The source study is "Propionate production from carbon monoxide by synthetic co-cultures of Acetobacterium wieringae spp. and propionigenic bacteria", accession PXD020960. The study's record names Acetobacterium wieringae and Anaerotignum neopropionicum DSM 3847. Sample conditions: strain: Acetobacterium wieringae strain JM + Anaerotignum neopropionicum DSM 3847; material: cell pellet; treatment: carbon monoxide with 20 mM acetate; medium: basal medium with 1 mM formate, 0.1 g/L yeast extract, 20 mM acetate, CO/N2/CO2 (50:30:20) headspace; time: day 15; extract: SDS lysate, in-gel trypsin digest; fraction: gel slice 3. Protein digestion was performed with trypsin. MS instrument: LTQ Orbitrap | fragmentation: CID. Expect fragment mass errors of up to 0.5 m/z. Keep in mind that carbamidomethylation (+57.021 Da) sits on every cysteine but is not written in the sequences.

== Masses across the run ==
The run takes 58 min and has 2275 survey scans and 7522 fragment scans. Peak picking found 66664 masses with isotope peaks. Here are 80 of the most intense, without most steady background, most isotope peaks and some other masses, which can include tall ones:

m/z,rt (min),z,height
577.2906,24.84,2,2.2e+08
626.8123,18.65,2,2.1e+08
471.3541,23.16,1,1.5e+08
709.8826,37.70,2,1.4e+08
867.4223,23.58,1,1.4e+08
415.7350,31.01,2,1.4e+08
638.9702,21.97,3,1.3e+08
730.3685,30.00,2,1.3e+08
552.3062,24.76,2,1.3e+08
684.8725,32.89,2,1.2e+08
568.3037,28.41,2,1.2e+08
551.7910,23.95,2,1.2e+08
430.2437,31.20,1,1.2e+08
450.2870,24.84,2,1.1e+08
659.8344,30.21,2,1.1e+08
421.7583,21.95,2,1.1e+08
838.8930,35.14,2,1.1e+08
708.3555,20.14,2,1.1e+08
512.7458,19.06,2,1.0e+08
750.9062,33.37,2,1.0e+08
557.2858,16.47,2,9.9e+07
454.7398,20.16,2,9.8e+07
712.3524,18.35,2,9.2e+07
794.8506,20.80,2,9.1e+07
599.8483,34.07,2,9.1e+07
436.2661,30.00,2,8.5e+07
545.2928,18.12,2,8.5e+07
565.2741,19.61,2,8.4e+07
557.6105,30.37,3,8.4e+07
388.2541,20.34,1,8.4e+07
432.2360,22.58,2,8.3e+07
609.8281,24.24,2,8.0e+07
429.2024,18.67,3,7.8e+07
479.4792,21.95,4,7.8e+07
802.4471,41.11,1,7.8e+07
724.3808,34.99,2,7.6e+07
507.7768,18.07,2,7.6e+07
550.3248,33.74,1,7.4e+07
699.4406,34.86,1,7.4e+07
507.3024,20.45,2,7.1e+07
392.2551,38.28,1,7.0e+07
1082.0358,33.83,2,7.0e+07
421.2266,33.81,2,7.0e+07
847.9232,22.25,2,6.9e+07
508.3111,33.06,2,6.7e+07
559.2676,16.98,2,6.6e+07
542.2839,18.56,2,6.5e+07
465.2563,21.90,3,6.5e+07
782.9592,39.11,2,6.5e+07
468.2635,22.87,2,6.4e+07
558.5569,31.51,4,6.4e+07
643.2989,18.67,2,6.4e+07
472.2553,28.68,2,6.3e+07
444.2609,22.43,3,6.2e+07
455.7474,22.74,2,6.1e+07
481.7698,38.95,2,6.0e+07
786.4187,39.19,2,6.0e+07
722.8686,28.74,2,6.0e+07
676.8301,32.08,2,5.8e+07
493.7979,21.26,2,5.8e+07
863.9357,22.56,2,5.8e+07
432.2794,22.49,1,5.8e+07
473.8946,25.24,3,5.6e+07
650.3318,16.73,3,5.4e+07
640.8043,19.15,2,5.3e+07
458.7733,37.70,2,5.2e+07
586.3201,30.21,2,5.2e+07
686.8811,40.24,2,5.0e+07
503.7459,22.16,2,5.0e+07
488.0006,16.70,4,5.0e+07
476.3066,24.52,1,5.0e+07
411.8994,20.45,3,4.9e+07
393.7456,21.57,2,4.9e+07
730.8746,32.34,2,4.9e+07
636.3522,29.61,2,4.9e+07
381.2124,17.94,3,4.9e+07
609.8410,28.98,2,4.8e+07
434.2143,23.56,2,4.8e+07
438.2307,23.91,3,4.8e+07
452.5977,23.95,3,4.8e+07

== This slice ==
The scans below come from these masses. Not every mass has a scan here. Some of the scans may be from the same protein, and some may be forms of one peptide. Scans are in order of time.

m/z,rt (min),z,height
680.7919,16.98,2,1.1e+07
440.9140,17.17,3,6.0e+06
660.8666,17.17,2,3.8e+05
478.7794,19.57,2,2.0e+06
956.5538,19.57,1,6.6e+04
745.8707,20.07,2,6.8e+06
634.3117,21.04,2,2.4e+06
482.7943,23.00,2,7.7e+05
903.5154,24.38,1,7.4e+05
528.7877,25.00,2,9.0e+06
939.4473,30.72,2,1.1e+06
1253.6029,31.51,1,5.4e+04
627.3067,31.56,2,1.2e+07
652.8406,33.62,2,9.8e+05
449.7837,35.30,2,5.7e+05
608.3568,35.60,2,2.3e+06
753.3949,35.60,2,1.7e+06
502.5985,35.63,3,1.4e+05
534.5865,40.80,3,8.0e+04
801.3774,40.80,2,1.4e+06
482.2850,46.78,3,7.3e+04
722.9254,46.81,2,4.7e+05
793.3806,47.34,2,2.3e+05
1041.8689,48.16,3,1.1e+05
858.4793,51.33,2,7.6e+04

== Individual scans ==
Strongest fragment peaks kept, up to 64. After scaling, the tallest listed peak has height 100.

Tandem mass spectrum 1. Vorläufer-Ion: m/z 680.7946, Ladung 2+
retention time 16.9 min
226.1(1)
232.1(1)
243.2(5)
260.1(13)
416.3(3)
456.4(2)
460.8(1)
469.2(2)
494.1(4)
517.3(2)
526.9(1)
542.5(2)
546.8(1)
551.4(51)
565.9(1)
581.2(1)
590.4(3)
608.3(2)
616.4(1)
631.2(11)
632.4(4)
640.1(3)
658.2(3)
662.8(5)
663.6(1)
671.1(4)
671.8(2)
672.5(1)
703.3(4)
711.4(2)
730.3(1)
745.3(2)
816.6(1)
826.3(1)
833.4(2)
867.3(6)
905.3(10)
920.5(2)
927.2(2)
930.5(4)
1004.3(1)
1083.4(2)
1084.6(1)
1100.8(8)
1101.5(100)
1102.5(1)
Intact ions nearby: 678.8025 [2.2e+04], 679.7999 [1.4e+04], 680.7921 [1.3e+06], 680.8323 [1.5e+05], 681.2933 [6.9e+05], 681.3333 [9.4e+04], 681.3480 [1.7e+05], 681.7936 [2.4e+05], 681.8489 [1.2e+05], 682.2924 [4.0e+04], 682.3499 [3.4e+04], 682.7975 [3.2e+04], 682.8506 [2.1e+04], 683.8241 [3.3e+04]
Interpretation: VCPVCNHPQSY (prob. 0.99)
Ions assigned: b_2 = 260.1 | y_4 = 494.1 | y_9(2+) = 551.4 | b_10(2+) = 590.4 | y_5 = 631.2 | b_7 = 867.3 | y_7 = 905.3 | y_9-H2O = 1083.4 | y_9 = 1101.5 | y_9 M+1 = 1102.5

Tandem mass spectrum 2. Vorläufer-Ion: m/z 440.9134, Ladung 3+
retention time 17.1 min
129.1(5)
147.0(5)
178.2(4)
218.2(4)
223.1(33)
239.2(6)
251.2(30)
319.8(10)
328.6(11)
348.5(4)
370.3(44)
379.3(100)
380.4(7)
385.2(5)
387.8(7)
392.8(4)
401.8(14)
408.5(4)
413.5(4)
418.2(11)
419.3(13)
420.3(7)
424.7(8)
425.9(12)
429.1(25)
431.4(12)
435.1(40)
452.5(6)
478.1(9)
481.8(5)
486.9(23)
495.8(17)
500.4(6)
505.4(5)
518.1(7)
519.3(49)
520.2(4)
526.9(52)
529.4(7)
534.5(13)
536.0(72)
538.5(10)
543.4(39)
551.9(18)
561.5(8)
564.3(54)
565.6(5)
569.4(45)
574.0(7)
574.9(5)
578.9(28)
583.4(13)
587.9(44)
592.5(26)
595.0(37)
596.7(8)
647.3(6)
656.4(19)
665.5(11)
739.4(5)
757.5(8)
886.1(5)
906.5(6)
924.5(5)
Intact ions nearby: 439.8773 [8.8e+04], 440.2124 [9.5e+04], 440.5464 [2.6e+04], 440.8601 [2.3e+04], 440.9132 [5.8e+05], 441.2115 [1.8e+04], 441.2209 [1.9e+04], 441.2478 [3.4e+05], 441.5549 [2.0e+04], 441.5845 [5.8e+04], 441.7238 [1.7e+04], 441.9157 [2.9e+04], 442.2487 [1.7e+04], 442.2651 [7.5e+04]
Interpretation: HIALETHTSIAK (prob. 0.99)
Ions assigned: y_1-H2O = 129.1 | y_1 = 147.0 | a_2 = 223.1 | b_2 = 251.2 | y_6-H2O(2+) = 319.8 | y_6(2+) = 328.6 | y_7(2+) = 379.3 | b_7(2+) = 401.8 | y_4 = 418.2 | precursor-H2O(3+) = 435.1 | b_8(2+) = 452.5 | b_9-H2O(2+) = 486.9 | b_9(2+) = 495.8 | y_9(2+) = 500.4 | y_5 = 519.3 | y_5 M+1 = 520.2 | y_10-H2O(2+) = 526.9 | y_10(2+) = 536.0 | b_10-H2O(2+) = 543.4 | b_5 = 564.3 | b_11-H2O(2+) = 578.9 | y_11-H2O(2+) = 583.4 | b_11(2+) = 587.9 | y_11(2+) = 592.5 | y_6 = 656.4 | b_6 = 665.5 | y_7-H2O = 739.4 | y_7 = 757.5

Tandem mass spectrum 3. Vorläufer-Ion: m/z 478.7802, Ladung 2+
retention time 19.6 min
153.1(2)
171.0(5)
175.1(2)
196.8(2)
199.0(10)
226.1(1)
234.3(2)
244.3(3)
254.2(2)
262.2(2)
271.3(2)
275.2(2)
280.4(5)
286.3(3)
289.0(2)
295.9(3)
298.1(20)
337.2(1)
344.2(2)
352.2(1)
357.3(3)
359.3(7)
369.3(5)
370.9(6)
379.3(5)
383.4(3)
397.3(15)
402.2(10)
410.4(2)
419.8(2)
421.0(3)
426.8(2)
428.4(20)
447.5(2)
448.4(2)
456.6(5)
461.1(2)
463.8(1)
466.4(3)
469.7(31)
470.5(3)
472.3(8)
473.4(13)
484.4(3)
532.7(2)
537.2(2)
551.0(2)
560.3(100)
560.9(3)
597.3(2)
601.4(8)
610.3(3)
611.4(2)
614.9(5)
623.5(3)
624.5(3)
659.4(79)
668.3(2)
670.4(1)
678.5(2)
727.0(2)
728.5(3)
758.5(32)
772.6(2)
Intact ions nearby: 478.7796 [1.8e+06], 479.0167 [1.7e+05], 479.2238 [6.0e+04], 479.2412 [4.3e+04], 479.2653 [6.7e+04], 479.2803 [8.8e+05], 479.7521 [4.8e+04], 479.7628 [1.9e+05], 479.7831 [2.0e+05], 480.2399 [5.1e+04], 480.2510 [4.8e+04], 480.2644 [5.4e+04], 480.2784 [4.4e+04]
Interpretation: TPVVSAINR (prob. 0.99)
Ions assigned: y_1 = 175.1 | b_2 = 199.0 | b_3 = 298.1 | a_4 = 369.3 | b_4-H2O = 379.3 | b_4 = 397.3 | y_3 = 402.2 | y_8(2+) = 428.4 | b_5-H2O = 466.4 | precursor-H2O(2+) = 469.7 | y_4 = 473.4 | b_5 = 484.4 | y_5 = 560.3 | y_6 = 659.4 | b_7 = 668.3 | y_7 = 758.5

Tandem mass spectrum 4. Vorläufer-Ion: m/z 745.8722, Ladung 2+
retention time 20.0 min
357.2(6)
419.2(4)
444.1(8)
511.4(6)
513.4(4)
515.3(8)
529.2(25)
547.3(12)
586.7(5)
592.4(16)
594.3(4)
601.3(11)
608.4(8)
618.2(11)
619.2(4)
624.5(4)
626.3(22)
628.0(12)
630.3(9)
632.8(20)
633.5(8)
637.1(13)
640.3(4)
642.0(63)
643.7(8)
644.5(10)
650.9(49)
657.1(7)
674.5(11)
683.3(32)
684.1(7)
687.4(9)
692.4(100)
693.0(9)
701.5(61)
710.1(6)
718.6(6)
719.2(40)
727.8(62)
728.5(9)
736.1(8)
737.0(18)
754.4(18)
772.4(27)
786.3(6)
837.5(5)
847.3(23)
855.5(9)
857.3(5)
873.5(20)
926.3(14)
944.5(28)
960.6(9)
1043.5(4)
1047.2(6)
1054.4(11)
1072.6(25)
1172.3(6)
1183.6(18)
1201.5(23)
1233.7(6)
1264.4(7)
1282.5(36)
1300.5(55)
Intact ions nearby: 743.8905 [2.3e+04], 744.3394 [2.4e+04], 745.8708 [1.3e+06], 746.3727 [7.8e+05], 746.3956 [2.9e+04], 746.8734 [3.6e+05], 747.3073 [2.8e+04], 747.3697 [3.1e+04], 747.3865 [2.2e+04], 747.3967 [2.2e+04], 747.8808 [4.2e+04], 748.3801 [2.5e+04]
Interpretation: EKADSLQTAQEVTA (prob. 0.99)
Ions assigned: y_4 = 419.2 | b_4 = 444.1 | b_5-H2O = 513.4 | y_5-H2O = 529.2 | y_5 = 547.3 | y_6-NH3 or b_11(2+) = 601.3 | y_6 = 618.2 | y_6 M+1 = 619.2 | b_6-H2O = 626.3 | b_6 = 644.5 | b_12(2+) = 650.9 | b_13(2+) = 701.5 | y_7 = 719.2 | precursor-H2O(2+) = 737.0 | b_7-H2O = 754.4 | b_7 = 772.4 | y_8 = 847.3 | b_8-H2O = 855.5 | b_8 = 873.5 | b_9-H2O = 926.3 | b_9 = 944.5 | y_9 = 960.6 | b_10-H2O = 1054.4 | b_10 = 1072.6 | b_11-H2O = 1183.6 | b_11 = 1201.5 | y_12 = 1233.7 | b_12-H2O = 1282.5 | b_12 = 1300.5

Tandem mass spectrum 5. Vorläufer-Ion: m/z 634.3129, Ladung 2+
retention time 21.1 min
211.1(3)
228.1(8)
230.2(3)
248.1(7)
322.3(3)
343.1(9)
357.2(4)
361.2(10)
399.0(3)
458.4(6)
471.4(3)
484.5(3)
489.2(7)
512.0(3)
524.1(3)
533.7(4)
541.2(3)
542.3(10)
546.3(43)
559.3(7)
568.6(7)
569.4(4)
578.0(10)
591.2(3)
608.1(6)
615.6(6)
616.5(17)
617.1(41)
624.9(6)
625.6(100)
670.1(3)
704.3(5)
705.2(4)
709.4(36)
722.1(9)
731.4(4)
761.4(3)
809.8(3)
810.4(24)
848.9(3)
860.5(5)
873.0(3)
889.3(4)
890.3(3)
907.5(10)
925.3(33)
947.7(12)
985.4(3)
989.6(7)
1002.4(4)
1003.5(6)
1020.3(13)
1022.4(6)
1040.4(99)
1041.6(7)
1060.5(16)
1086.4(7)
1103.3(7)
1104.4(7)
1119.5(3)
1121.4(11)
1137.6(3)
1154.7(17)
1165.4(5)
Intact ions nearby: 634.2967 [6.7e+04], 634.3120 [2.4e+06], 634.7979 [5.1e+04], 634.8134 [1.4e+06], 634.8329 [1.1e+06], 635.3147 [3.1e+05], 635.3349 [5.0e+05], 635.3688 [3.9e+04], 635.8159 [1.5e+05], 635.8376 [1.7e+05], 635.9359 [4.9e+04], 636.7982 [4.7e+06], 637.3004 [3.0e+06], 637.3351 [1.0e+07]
Interpretation: INDDTYGQLTK (prob. 0.99)
Ions assigned: b_2-NH3 = 211.1 | b_2 = 228.1 | y_2 = 248.1 | b_3 = 343.1 | y_3 = 361.2 | y_4 = 489.2 | b_5-H2O = 541.2 | b_5-NH3 = 542.3 | y_5 = 546.3 | b_5 = 559.3 | y_10(2+) = 578.0 | precursor-H2O(2+) = 625.6 | b_6-H2O = 704.3 | y_6 = 709.4 | b_6 = 722.1 | b_7-H2O = 761.4 | y_7 = 810.4 | b_8-H2O = 889.3 | b_8 or y_8-H2O = 907.5 | y_8 = 925.3 | b_9-H2O = 1002.4 | b_9-NH3 = 1003.5 | b_9 = 1020.3 | y_9-H2O = 1022.4 | y_9 = 1040.4 | b_10-NH3 = 1104.4 | b_10 = 1121.4 | y_10 = 1154.7

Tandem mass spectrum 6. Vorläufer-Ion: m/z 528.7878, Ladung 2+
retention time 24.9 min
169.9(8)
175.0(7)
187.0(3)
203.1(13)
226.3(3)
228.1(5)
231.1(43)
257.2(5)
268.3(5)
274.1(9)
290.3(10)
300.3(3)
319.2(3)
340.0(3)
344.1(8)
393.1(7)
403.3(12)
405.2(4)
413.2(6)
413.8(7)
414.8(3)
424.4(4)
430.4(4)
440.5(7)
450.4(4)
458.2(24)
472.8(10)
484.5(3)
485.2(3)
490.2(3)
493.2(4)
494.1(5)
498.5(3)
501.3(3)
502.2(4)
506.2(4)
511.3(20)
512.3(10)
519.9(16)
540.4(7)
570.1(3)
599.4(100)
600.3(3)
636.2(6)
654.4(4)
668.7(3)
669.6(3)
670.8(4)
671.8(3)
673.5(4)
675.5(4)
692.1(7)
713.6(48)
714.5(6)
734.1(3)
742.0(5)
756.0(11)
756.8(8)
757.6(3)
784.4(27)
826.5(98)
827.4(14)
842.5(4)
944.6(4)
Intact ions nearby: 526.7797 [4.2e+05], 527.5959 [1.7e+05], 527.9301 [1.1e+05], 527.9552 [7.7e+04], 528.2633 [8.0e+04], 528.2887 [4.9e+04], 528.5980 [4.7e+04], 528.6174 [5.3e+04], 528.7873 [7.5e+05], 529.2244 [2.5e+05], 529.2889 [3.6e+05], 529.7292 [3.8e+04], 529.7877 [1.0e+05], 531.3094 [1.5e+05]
Interpretation: TELNPVLDR (prob. 0.99)
Ions assigned: y_1 = 175.0 | a_2 = 203.1 | b_2 = 231.1 | y_2 = 290.3 | y_3 = 403.3 | b_4 = 458.2 | y_4 = 502.2 | precursor-H2O(2+) = 519.9 | y_5 = 599.4 | y_5 M+1 = 600.3 | b_6 = 654.4 | y_6 = 713.6 | y_6 M+1 = 714.5 | y_7 = 826.5 | y_7 M+1 = 827.4

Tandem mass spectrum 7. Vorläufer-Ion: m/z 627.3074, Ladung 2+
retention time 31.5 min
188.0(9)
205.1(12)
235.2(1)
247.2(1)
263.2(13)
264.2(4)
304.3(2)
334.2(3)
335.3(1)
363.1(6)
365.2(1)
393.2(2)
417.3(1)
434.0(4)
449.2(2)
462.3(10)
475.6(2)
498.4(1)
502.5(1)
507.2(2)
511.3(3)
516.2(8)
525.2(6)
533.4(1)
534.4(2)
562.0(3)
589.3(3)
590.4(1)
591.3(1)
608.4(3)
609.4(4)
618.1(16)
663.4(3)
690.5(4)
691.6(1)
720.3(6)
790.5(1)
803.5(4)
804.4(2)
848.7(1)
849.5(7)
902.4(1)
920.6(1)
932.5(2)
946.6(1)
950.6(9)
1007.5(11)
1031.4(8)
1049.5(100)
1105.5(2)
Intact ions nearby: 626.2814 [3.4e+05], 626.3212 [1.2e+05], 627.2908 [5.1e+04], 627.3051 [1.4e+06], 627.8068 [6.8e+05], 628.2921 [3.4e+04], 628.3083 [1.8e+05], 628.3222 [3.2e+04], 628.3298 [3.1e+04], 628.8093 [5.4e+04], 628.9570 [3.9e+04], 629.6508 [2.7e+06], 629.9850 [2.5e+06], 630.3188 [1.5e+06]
Interpretation: VFSKEEETVW (prob. 0.99)
Ions assigned: y_1-NH3 = 188.0 | y_1 = 205.1 | y_2 = 304.3 | b_3 = 334.2 | b_4 = 462.3 | y_4-H2O or b_9-H2O(2+) = 516.2 | precursor-H2O(2+) = 618.1 | y_5 = 663.4 | b_6 = 720.3 | b_7 = 849.5 | b_8 = 950.6 | y_8 = 1007.5 | b_9-H2O = 1031.4 | b_9 = 1049.5

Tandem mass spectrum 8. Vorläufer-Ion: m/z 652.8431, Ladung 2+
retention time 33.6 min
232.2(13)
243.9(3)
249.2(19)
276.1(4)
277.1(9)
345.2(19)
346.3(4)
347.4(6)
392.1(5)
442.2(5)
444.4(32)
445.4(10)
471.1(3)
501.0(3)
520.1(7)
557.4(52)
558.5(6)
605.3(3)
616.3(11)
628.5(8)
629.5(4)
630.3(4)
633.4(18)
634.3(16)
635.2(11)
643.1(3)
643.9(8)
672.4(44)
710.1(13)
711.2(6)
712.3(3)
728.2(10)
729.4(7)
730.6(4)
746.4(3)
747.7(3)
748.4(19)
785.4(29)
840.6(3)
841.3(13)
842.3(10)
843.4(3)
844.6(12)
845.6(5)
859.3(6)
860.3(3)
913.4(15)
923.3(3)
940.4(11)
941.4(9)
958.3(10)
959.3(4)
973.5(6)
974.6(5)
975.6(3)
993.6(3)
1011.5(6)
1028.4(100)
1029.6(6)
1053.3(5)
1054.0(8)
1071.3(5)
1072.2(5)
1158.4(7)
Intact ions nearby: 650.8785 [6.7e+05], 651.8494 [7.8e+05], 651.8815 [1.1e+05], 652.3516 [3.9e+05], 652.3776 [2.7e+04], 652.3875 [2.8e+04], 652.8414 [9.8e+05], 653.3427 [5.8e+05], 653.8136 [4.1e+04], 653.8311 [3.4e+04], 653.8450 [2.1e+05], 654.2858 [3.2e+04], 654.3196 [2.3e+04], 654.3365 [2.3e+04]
Interpretation: YIDQLDPLAEK (prob. 0.99)
Ions assigned: a_2 = 249.2 | y_2 = 276.1 | b_2 = 277.1 | b_3 = 392.1 | y_4-H2O = 442.2 | b_4 = 520.1 | y_5 = 557.4 | y_5 M+1 = 558.5 | b_5-NH3 = 616.3 | b_5 = 633.4 | precursor-H2O(2+) = 643.9 | y_6 = 672.4 | b_6 = 748.4 | y_7 = 785.4 | y_8 = 913.4 | b_8-H2O = 940.4 | b_8 = 958.3 | b_8 M+1 = 959.3 | y_9 = 1028.4 | b_10 = 1158.4

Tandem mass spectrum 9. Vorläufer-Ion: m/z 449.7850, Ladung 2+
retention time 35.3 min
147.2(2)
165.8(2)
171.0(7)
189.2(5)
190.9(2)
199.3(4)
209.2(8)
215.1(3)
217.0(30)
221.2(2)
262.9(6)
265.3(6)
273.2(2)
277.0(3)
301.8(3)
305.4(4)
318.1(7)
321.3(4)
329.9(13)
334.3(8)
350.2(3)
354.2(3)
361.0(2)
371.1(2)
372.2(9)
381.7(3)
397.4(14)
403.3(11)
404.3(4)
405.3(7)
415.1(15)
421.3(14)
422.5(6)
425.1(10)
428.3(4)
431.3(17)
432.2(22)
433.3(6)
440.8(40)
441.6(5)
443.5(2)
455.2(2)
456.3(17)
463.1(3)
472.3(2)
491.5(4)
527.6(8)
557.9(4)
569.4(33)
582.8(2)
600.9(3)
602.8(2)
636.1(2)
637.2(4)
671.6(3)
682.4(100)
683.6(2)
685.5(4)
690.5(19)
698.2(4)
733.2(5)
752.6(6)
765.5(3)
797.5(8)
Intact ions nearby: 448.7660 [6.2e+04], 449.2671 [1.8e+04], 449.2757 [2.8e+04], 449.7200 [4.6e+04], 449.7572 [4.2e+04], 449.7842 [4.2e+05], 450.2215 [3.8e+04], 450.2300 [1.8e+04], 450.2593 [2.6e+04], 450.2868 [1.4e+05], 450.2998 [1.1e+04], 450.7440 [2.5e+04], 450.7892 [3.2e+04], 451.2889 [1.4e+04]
Interpretation: TDLLPVIK (prob. 0.98)
Ions assigned: y_1 = 147.2 | a_2 = 189.2 | b_2 = 217.0 | precursor-H2O(2+) = 440.8 | y_4 = 456.3 | y_5 = 569.4 | y_6 = 682.4 | y_6 M+1 = 683.6 | y_7 = 797.5

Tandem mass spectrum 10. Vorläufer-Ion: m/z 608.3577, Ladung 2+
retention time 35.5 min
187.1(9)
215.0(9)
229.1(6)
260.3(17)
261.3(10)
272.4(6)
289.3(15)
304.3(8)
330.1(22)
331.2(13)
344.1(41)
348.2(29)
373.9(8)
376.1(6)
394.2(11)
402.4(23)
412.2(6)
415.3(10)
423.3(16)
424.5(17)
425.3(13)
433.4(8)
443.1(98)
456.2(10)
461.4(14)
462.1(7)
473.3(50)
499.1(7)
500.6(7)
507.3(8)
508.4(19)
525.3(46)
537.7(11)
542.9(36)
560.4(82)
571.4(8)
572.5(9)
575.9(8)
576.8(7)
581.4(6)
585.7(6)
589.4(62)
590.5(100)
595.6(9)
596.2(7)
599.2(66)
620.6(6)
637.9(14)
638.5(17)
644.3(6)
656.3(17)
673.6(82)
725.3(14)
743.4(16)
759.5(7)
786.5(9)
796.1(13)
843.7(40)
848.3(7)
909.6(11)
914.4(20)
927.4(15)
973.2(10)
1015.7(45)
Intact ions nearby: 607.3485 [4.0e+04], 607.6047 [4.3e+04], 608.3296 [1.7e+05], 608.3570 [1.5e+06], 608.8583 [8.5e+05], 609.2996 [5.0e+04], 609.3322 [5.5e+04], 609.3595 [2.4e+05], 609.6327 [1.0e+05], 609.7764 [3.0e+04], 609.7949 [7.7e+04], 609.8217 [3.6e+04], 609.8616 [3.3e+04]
Interpretation: TVTAGIISALNR (prob. 0.99)
Ions assigned: y_2 = 289.3 | y_3 = 402.4 | b_5-H2O = 412.2 | y_4-NH3 = 456.2 | y_4 = 473.3 | y_10(2+) = 508.4 | b_6-H2O = 525.3 | y_5 = 560.4 | precursor-H2O(2+) = 599.2 | b_7-H2O = 638.5 | b_7 or y_6-NH3 = 656.3 | y_6 = 673.6 | b_8 = 743.4 | y_7 = 786.5 | y_8 = 843.7 | b_10-H2O = 909.6 | y_9 = 914.4 | y_10 = 1015.7

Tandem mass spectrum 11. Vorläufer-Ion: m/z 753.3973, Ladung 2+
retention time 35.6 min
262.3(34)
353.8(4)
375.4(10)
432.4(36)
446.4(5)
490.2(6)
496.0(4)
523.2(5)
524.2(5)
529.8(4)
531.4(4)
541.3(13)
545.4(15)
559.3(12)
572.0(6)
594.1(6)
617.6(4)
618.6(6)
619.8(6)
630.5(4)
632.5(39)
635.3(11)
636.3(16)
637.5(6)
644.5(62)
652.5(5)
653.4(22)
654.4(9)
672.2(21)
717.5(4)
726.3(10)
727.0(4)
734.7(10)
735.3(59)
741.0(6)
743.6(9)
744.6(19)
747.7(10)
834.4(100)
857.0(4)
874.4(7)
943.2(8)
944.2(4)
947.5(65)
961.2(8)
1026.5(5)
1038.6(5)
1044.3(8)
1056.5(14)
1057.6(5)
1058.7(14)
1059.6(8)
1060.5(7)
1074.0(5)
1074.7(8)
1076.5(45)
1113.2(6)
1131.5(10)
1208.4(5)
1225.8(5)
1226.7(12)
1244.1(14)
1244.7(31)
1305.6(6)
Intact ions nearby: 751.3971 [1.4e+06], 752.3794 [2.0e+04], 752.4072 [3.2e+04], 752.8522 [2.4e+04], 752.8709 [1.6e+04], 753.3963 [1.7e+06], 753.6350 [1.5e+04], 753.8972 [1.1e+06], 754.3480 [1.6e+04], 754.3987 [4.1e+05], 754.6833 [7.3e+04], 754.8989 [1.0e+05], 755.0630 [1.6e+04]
Interpretation: LSTQEISDSLGISR (prob. 0.99)
Ions assigned: y_2 = 262.3 | y_3 = 375.4 | y_4 = 432.4 | a_5 = 531.4 | b_5-H2O = 541.3 | y_5 = 545.4 | b_5 = 559.3 | y_6 = 632.5 | a_6 or y_12-H2O(2+) = 644.5 | y_12(2+) = 653.4 | b_6 = 672.2 | precursor-H2O(2+) = 744.6 | y_7 = 747.7 | y_8 = 834.4 | b_8 = 874.4 | y_9 = 947.5 | b_10-H2O = 1056.5 | y_10-H2O = 1058.7 | b_10 = 1074.7 | y_10 = 1076.5 | b_11 = 1131.5 | b_12-H2O = 1226.7 | b_12 = 1244.7 | y_12 = 1305.6

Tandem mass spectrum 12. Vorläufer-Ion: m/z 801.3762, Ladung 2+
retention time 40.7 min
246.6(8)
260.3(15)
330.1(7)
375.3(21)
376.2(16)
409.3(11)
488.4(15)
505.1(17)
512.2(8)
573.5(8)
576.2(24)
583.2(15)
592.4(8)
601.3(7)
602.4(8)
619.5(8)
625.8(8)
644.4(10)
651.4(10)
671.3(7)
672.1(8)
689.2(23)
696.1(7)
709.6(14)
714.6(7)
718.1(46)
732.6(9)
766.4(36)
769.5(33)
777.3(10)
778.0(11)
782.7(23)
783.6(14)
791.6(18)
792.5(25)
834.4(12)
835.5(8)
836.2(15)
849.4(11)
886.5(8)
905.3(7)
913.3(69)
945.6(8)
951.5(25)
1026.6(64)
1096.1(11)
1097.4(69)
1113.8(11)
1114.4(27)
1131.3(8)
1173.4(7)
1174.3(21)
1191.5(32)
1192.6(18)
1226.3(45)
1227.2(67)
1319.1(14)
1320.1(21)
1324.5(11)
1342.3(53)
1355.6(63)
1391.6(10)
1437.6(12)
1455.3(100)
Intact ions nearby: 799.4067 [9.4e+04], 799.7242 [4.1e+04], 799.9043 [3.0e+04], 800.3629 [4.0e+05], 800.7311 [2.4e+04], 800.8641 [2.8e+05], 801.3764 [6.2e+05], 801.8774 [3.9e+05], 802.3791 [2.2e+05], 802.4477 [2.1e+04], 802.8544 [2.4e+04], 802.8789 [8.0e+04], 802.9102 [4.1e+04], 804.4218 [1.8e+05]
Interpretation: M(ox)VEEAIM(ox)DYLDIK (prob. 0.99)
Ions assigned: y_2 = 260.3 | y_3 = 375.3 | y_4 = 488.4 | b_4 = 505.1 | b_5 = 576.2 | y_5 = 651.4 | b_6-H2O = 671.3 | b_6 = 689.2 | y_6 = 766.4 | precursor-H2O(2+) = 792.5 | b_7 = 836.2 | y_7 = 913.3 | b_8 = 951.5 | y_8 = 1026.6 | y_9 = 1097.4 | b_9 = 1114.4 | y_10 = 1226.3 | b_11-H2O = 1324.5 | b_11 = 1342.3 | y_11 = 1355.6 | b_12-H2O or y_12-NH3 = 1437.6 | b_12 = 1455.3

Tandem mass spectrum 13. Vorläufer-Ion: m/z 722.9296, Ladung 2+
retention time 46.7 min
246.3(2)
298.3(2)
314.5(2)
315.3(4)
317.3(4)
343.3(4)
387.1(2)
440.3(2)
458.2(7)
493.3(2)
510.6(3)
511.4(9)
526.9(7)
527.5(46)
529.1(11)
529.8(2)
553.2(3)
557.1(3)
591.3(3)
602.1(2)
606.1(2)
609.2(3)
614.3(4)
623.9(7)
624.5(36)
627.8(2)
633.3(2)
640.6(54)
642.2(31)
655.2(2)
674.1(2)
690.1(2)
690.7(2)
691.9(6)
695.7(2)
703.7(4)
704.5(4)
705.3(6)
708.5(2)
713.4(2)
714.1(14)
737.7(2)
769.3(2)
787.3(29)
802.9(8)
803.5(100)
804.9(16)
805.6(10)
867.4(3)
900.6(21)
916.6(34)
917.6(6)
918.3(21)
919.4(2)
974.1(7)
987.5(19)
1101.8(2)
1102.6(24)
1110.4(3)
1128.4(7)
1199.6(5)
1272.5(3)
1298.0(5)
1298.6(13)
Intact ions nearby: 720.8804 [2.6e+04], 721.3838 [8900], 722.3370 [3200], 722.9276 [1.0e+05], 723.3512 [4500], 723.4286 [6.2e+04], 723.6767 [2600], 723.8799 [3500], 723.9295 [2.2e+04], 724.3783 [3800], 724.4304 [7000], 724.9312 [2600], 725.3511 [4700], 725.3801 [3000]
Interpretation: ATGLDALYLPIAVK (prob. 0.99)
Ions assigned: y_3 = 317.3 | b_5-H2O = 440.3 | b_5 = 458.2 | b_6-H2O = 511.4 | y_5 = 527.5 | b_6 = 529.1 | y_6 = 640.6 | b_7 = 642.2 | precursor-H2O(2+) = 714.1 | b_8-H2O = 787.3 | y_7 = 803.5 | b_8 = 805.6 | b_9-H2O = 900.6 | y_8 = 916.6 | y_8 M+1 = 917.6 | b_9 = 918.3 | b_9 M+1 = 919.4 | y_9 = 987.5 | y_10 = 1102.6 | b_11-H2O = 1110.4 | b_11 = 1128.4 | b_12 = 1199.6 | b_13 = 1298.6

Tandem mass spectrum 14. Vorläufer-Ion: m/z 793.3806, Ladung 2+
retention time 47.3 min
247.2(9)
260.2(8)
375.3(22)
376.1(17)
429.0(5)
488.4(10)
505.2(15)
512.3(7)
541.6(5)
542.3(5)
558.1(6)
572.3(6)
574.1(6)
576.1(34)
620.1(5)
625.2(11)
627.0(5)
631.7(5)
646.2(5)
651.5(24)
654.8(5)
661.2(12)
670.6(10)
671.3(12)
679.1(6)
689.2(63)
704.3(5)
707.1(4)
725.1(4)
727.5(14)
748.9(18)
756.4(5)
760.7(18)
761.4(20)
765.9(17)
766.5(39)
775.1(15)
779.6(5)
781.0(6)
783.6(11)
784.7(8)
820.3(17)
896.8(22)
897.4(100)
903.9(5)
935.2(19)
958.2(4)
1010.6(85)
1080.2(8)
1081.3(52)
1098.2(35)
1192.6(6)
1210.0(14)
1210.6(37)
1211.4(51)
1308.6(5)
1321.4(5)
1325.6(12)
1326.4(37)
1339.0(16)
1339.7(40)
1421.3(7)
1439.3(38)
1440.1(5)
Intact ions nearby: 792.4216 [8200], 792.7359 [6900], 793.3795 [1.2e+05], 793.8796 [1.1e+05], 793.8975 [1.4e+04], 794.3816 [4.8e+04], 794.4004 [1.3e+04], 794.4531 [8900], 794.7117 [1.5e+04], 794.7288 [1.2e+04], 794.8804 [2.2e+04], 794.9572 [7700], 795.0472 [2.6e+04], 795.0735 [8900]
Compared with scan 12, the neutral mass is about 15.99 Da lighter. The peaks in common include scan 12's b_4, b_5, b_6, y_2, y_3, y_4, y_5 and y_6. Shifted by that mass: that scan's b_7 to 820.3, b_8 to 935.2, b_9 to 1098.2, b_11 to 1326.4, y_7 to 897.4.
Interpretation: M(ox)VEEAIMDYLDIK (prob. 0.99)
Ions assigned: b_2 = 247.2 | y_2 = 260.2 | y_3 = 375.3 | y_4 = 488.4 | b_4 = 505.2 | b_5-H2O = 558.1 | b_5 = 576.1 | y_5 = 651.5 | a_6 or y_11-H2O(2+) = 661.2 | y_11(2+) = 670.6 | b_6-H2O = 671.3 | b_6 = 689.2 | y_6 = 766.5 | b_7 = 820.3 | y_7 = 897.4 | b_8 = 935.2 | y_8 = 1010.6 | b_9-H2O = 1080.2 | y_9 = 1081.3 | b_9 = 1098.2 | y_10-H2O = 1192.6 | y_10 = 1210.6 | b_10 = 1211.4 | b_11-H2O = 1308.6 | b_11 = 1326.4 | y_11 = 1339.7

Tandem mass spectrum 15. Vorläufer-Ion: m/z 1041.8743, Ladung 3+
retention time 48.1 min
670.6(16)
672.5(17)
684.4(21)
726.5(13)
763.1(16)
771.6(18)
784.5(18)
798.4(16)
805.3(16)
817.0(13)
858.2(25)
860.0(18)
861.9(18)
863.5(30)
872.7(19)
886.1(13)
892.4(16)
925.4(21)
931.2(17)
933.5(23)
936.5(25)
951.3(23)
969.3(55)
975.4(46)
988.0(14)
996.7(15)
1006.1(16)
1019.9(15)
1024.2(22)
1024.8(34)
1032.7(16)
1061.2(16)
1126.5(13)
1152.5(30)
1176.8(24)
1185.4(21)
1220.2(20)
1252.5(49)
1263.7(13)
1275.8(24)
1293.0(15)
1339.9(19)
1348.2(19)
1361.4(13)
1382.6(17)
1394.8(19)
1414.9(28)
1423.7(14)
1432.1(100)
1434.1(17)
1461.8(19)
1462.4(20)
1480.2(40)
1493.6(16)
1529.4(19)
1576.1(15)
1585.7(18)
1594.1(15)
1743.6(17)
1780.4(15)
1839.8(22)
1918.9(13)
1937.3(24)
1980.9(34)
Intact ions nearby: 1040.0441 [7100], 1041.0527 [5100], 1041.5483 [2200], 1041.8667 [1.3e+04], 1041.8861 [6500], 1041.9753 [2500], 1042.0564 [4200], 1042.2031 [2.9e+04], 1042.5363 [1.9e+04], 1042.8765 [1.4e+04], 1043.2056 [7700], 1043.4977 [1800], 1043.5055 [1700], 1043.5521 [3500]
Interpretation: SIPLENGLAEDLIQTDASINSGNSGGPLVNK (prob. 0.90)
Ions assigned: y_14(2+) = 672.5 | y_7 = 684.4 | y_10-NH3 or b_18-H2O(2+) = 925.4 | y_19(2+) = 936.5 | y_12-NH3 = 1126.5 | b_12 = 1252.5 | y_26(2+) = 1293.0 | y_27-H2O(2+) = 1348.2 | b_28(2+) = 1382.6 | b_29(2+) = 1432.1 | y_29(2+) = 1462.4 | b_30-H2O(2+) = 1480.2 | b_14 = 1493.6 | b_19 = 1980.9

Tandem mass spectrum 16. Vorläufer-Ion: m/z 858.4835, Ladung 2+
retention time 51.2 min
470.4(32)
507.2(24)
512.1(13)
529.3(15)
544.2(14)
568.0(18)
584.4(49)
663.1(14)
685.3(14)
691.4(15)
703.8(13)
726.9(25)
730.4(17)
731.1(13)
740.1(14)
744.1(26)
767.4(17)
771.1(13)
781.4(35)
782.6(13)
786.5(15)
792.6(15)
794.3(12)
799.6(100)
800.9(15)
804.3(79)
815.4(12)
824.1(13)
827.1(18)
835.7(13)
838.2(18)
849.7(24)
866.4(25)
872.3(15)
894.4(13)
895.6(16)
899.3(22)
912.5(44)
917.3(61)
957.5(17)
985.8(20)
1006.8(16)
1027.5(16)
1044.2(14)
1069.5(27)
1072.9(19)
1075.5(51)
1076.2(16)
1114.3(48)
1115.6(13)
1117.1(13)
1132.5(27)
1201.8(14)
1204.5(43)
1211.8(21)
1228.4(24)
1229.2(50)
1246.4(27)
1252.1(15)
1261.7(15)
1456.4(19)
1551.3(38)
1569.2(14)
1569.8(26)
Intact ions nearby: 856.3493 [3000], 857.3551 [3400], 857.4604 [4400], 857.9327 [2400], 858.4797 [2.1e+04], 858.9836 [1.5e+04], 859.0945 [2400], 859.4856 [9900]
Interpretation: LADVLEYLNTNPILK (prob. 0.99)
Ions assigned: y_4 = 470.4 | b_5 = 512.1 | y_5 = 584.4 | y_6 = 685.3 | y_7 = 799.6 | b_7 = 804.3 | precursor-H2O(2+) = 849.7 | y_8-H2O = 894.4 | b_8-H2O = 899.3 | y_8 = 912.5 | b_8 = 917.3 | y_9 = 1075.5 | b_10 = 1132.5 | y_10 = 1204.5 | b_11-H2O = 1228.4 | b_11 = 1246.4 | b_14 = 1569.8

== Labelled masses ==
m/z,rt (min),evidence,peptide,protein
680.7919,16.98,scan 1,VCPVCNHPQSY,rbr1
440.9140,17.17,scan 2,HIALETHTSIAK,nuoE
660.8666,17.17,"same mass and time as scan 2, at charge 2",HIALETHTSIAK,nuoE
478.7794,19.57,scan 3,TPVVSAINR,HTH-type transcriptional regulator McbR (A0A136WDC7)
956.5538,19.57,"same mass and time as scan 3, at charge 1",TPVVSAINR,HTH-type transcriptional regulator McbR (A0A136WDC7)
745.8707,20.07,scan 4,EKADSLQTAQEVTA,nuoE
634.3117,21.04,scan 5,INDDTYGQLTK,nuoE
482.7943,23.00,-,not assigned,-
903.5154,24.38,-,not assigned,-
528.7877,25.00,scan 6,TELNPVLDR,nuoE
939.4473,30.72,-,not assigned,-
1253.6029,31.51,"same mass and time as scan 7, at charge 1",VFSKEEETVW,rbr1
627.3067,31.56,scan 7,VFSKEEETVW,rbr1
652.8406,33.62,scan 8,YIDQLDPLAEK,aroE
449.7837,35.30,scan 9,TDLLPVIK,"Nucleotidyl transferase AbiEii toxin, Type IV TA system (A0A136WHP5)"
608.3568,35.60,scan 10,TVTAGIISALNR,hhoB
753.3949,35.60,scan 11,LSTQEISDSLGISR,HTH-type transcriptional regulator McbR (A0A136WDC7)
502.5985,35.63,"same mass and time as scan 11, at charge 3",LSTQEISDSLGISR,HTH-type transcriptional regulator McbR (A0A136WDC7)
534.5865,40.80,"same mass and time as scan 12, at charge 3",M(ox)VEEAIM(ox)DYLDIK,nuoE
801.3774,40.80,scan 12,M(ox)VEEAIM(ox)DYLDIK,nuoE
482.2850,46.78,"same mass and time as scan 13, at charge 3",ATGLDALYLPIAVK,aroE
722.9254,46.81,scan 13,ATGLDALYLPIAVK,aroE
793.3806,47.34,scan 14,M(ox)VEEAIMDYLDIK,nuoE
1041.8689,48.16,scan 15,SIPLENGLAEDLIQTDASINSGNSGGPLVNK,hhoB
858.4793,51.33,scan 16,LADVLEYLNTNPILK,"Nucleotidyl transferase AbiEii toxin, Type IV TA system (A0A136WHP5)"

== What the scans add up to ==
- Scans 1 and 7: 2 peptides of Rubrerythrin-1 (rbr1, A0A136WHV6, Anaerotignum neopropionicum). These scans cover residues 135-144 and 161-171 of its 179 residues.
- Scans 2, 4, 5, 6, 12 and 14: 5 peptides of NADH-quinone oxidoreductase subunit NuoE (nuoE, A0A5D0WW59, Acetobacterium wieringae). These scans cover residues 25-33, 62-73, 109-121, 150-160 and 172-185 of its 185 residues.
- Scans 3 and 11: 2 peptides of HTH-type transcriptional regulator McbR (mcbR_2, A0A136WDC7, Anaerotignum neopropionicum). These scans cover residues 30-52 of its 239 residues.
- Scans 8 and 13: 2 peptides of Shikimate dehydrogenase (NADP(+)) (aroE, A0A5D0WNW4, Acetobacterium wieringae). These scans cover residues 32-45 and 77-87 of its 290 residues.
- Scans 9 and 16: 2 peptides of Nucleotidyl transferase AbiEii toxin, Type IV TA system (CLNEO_11260, A0A136WHP5, Anaerotignum neopropionicum). These scans cover residues 29-43 and 240-247 of its 314 residues.
- Scans 10 and 15: 2 peptides of PDZ domain-containing protein (hhoB, A0A1F2PLH3, Acetobacterium wieringae). These scans cover residues 185-227 of its 367 residues.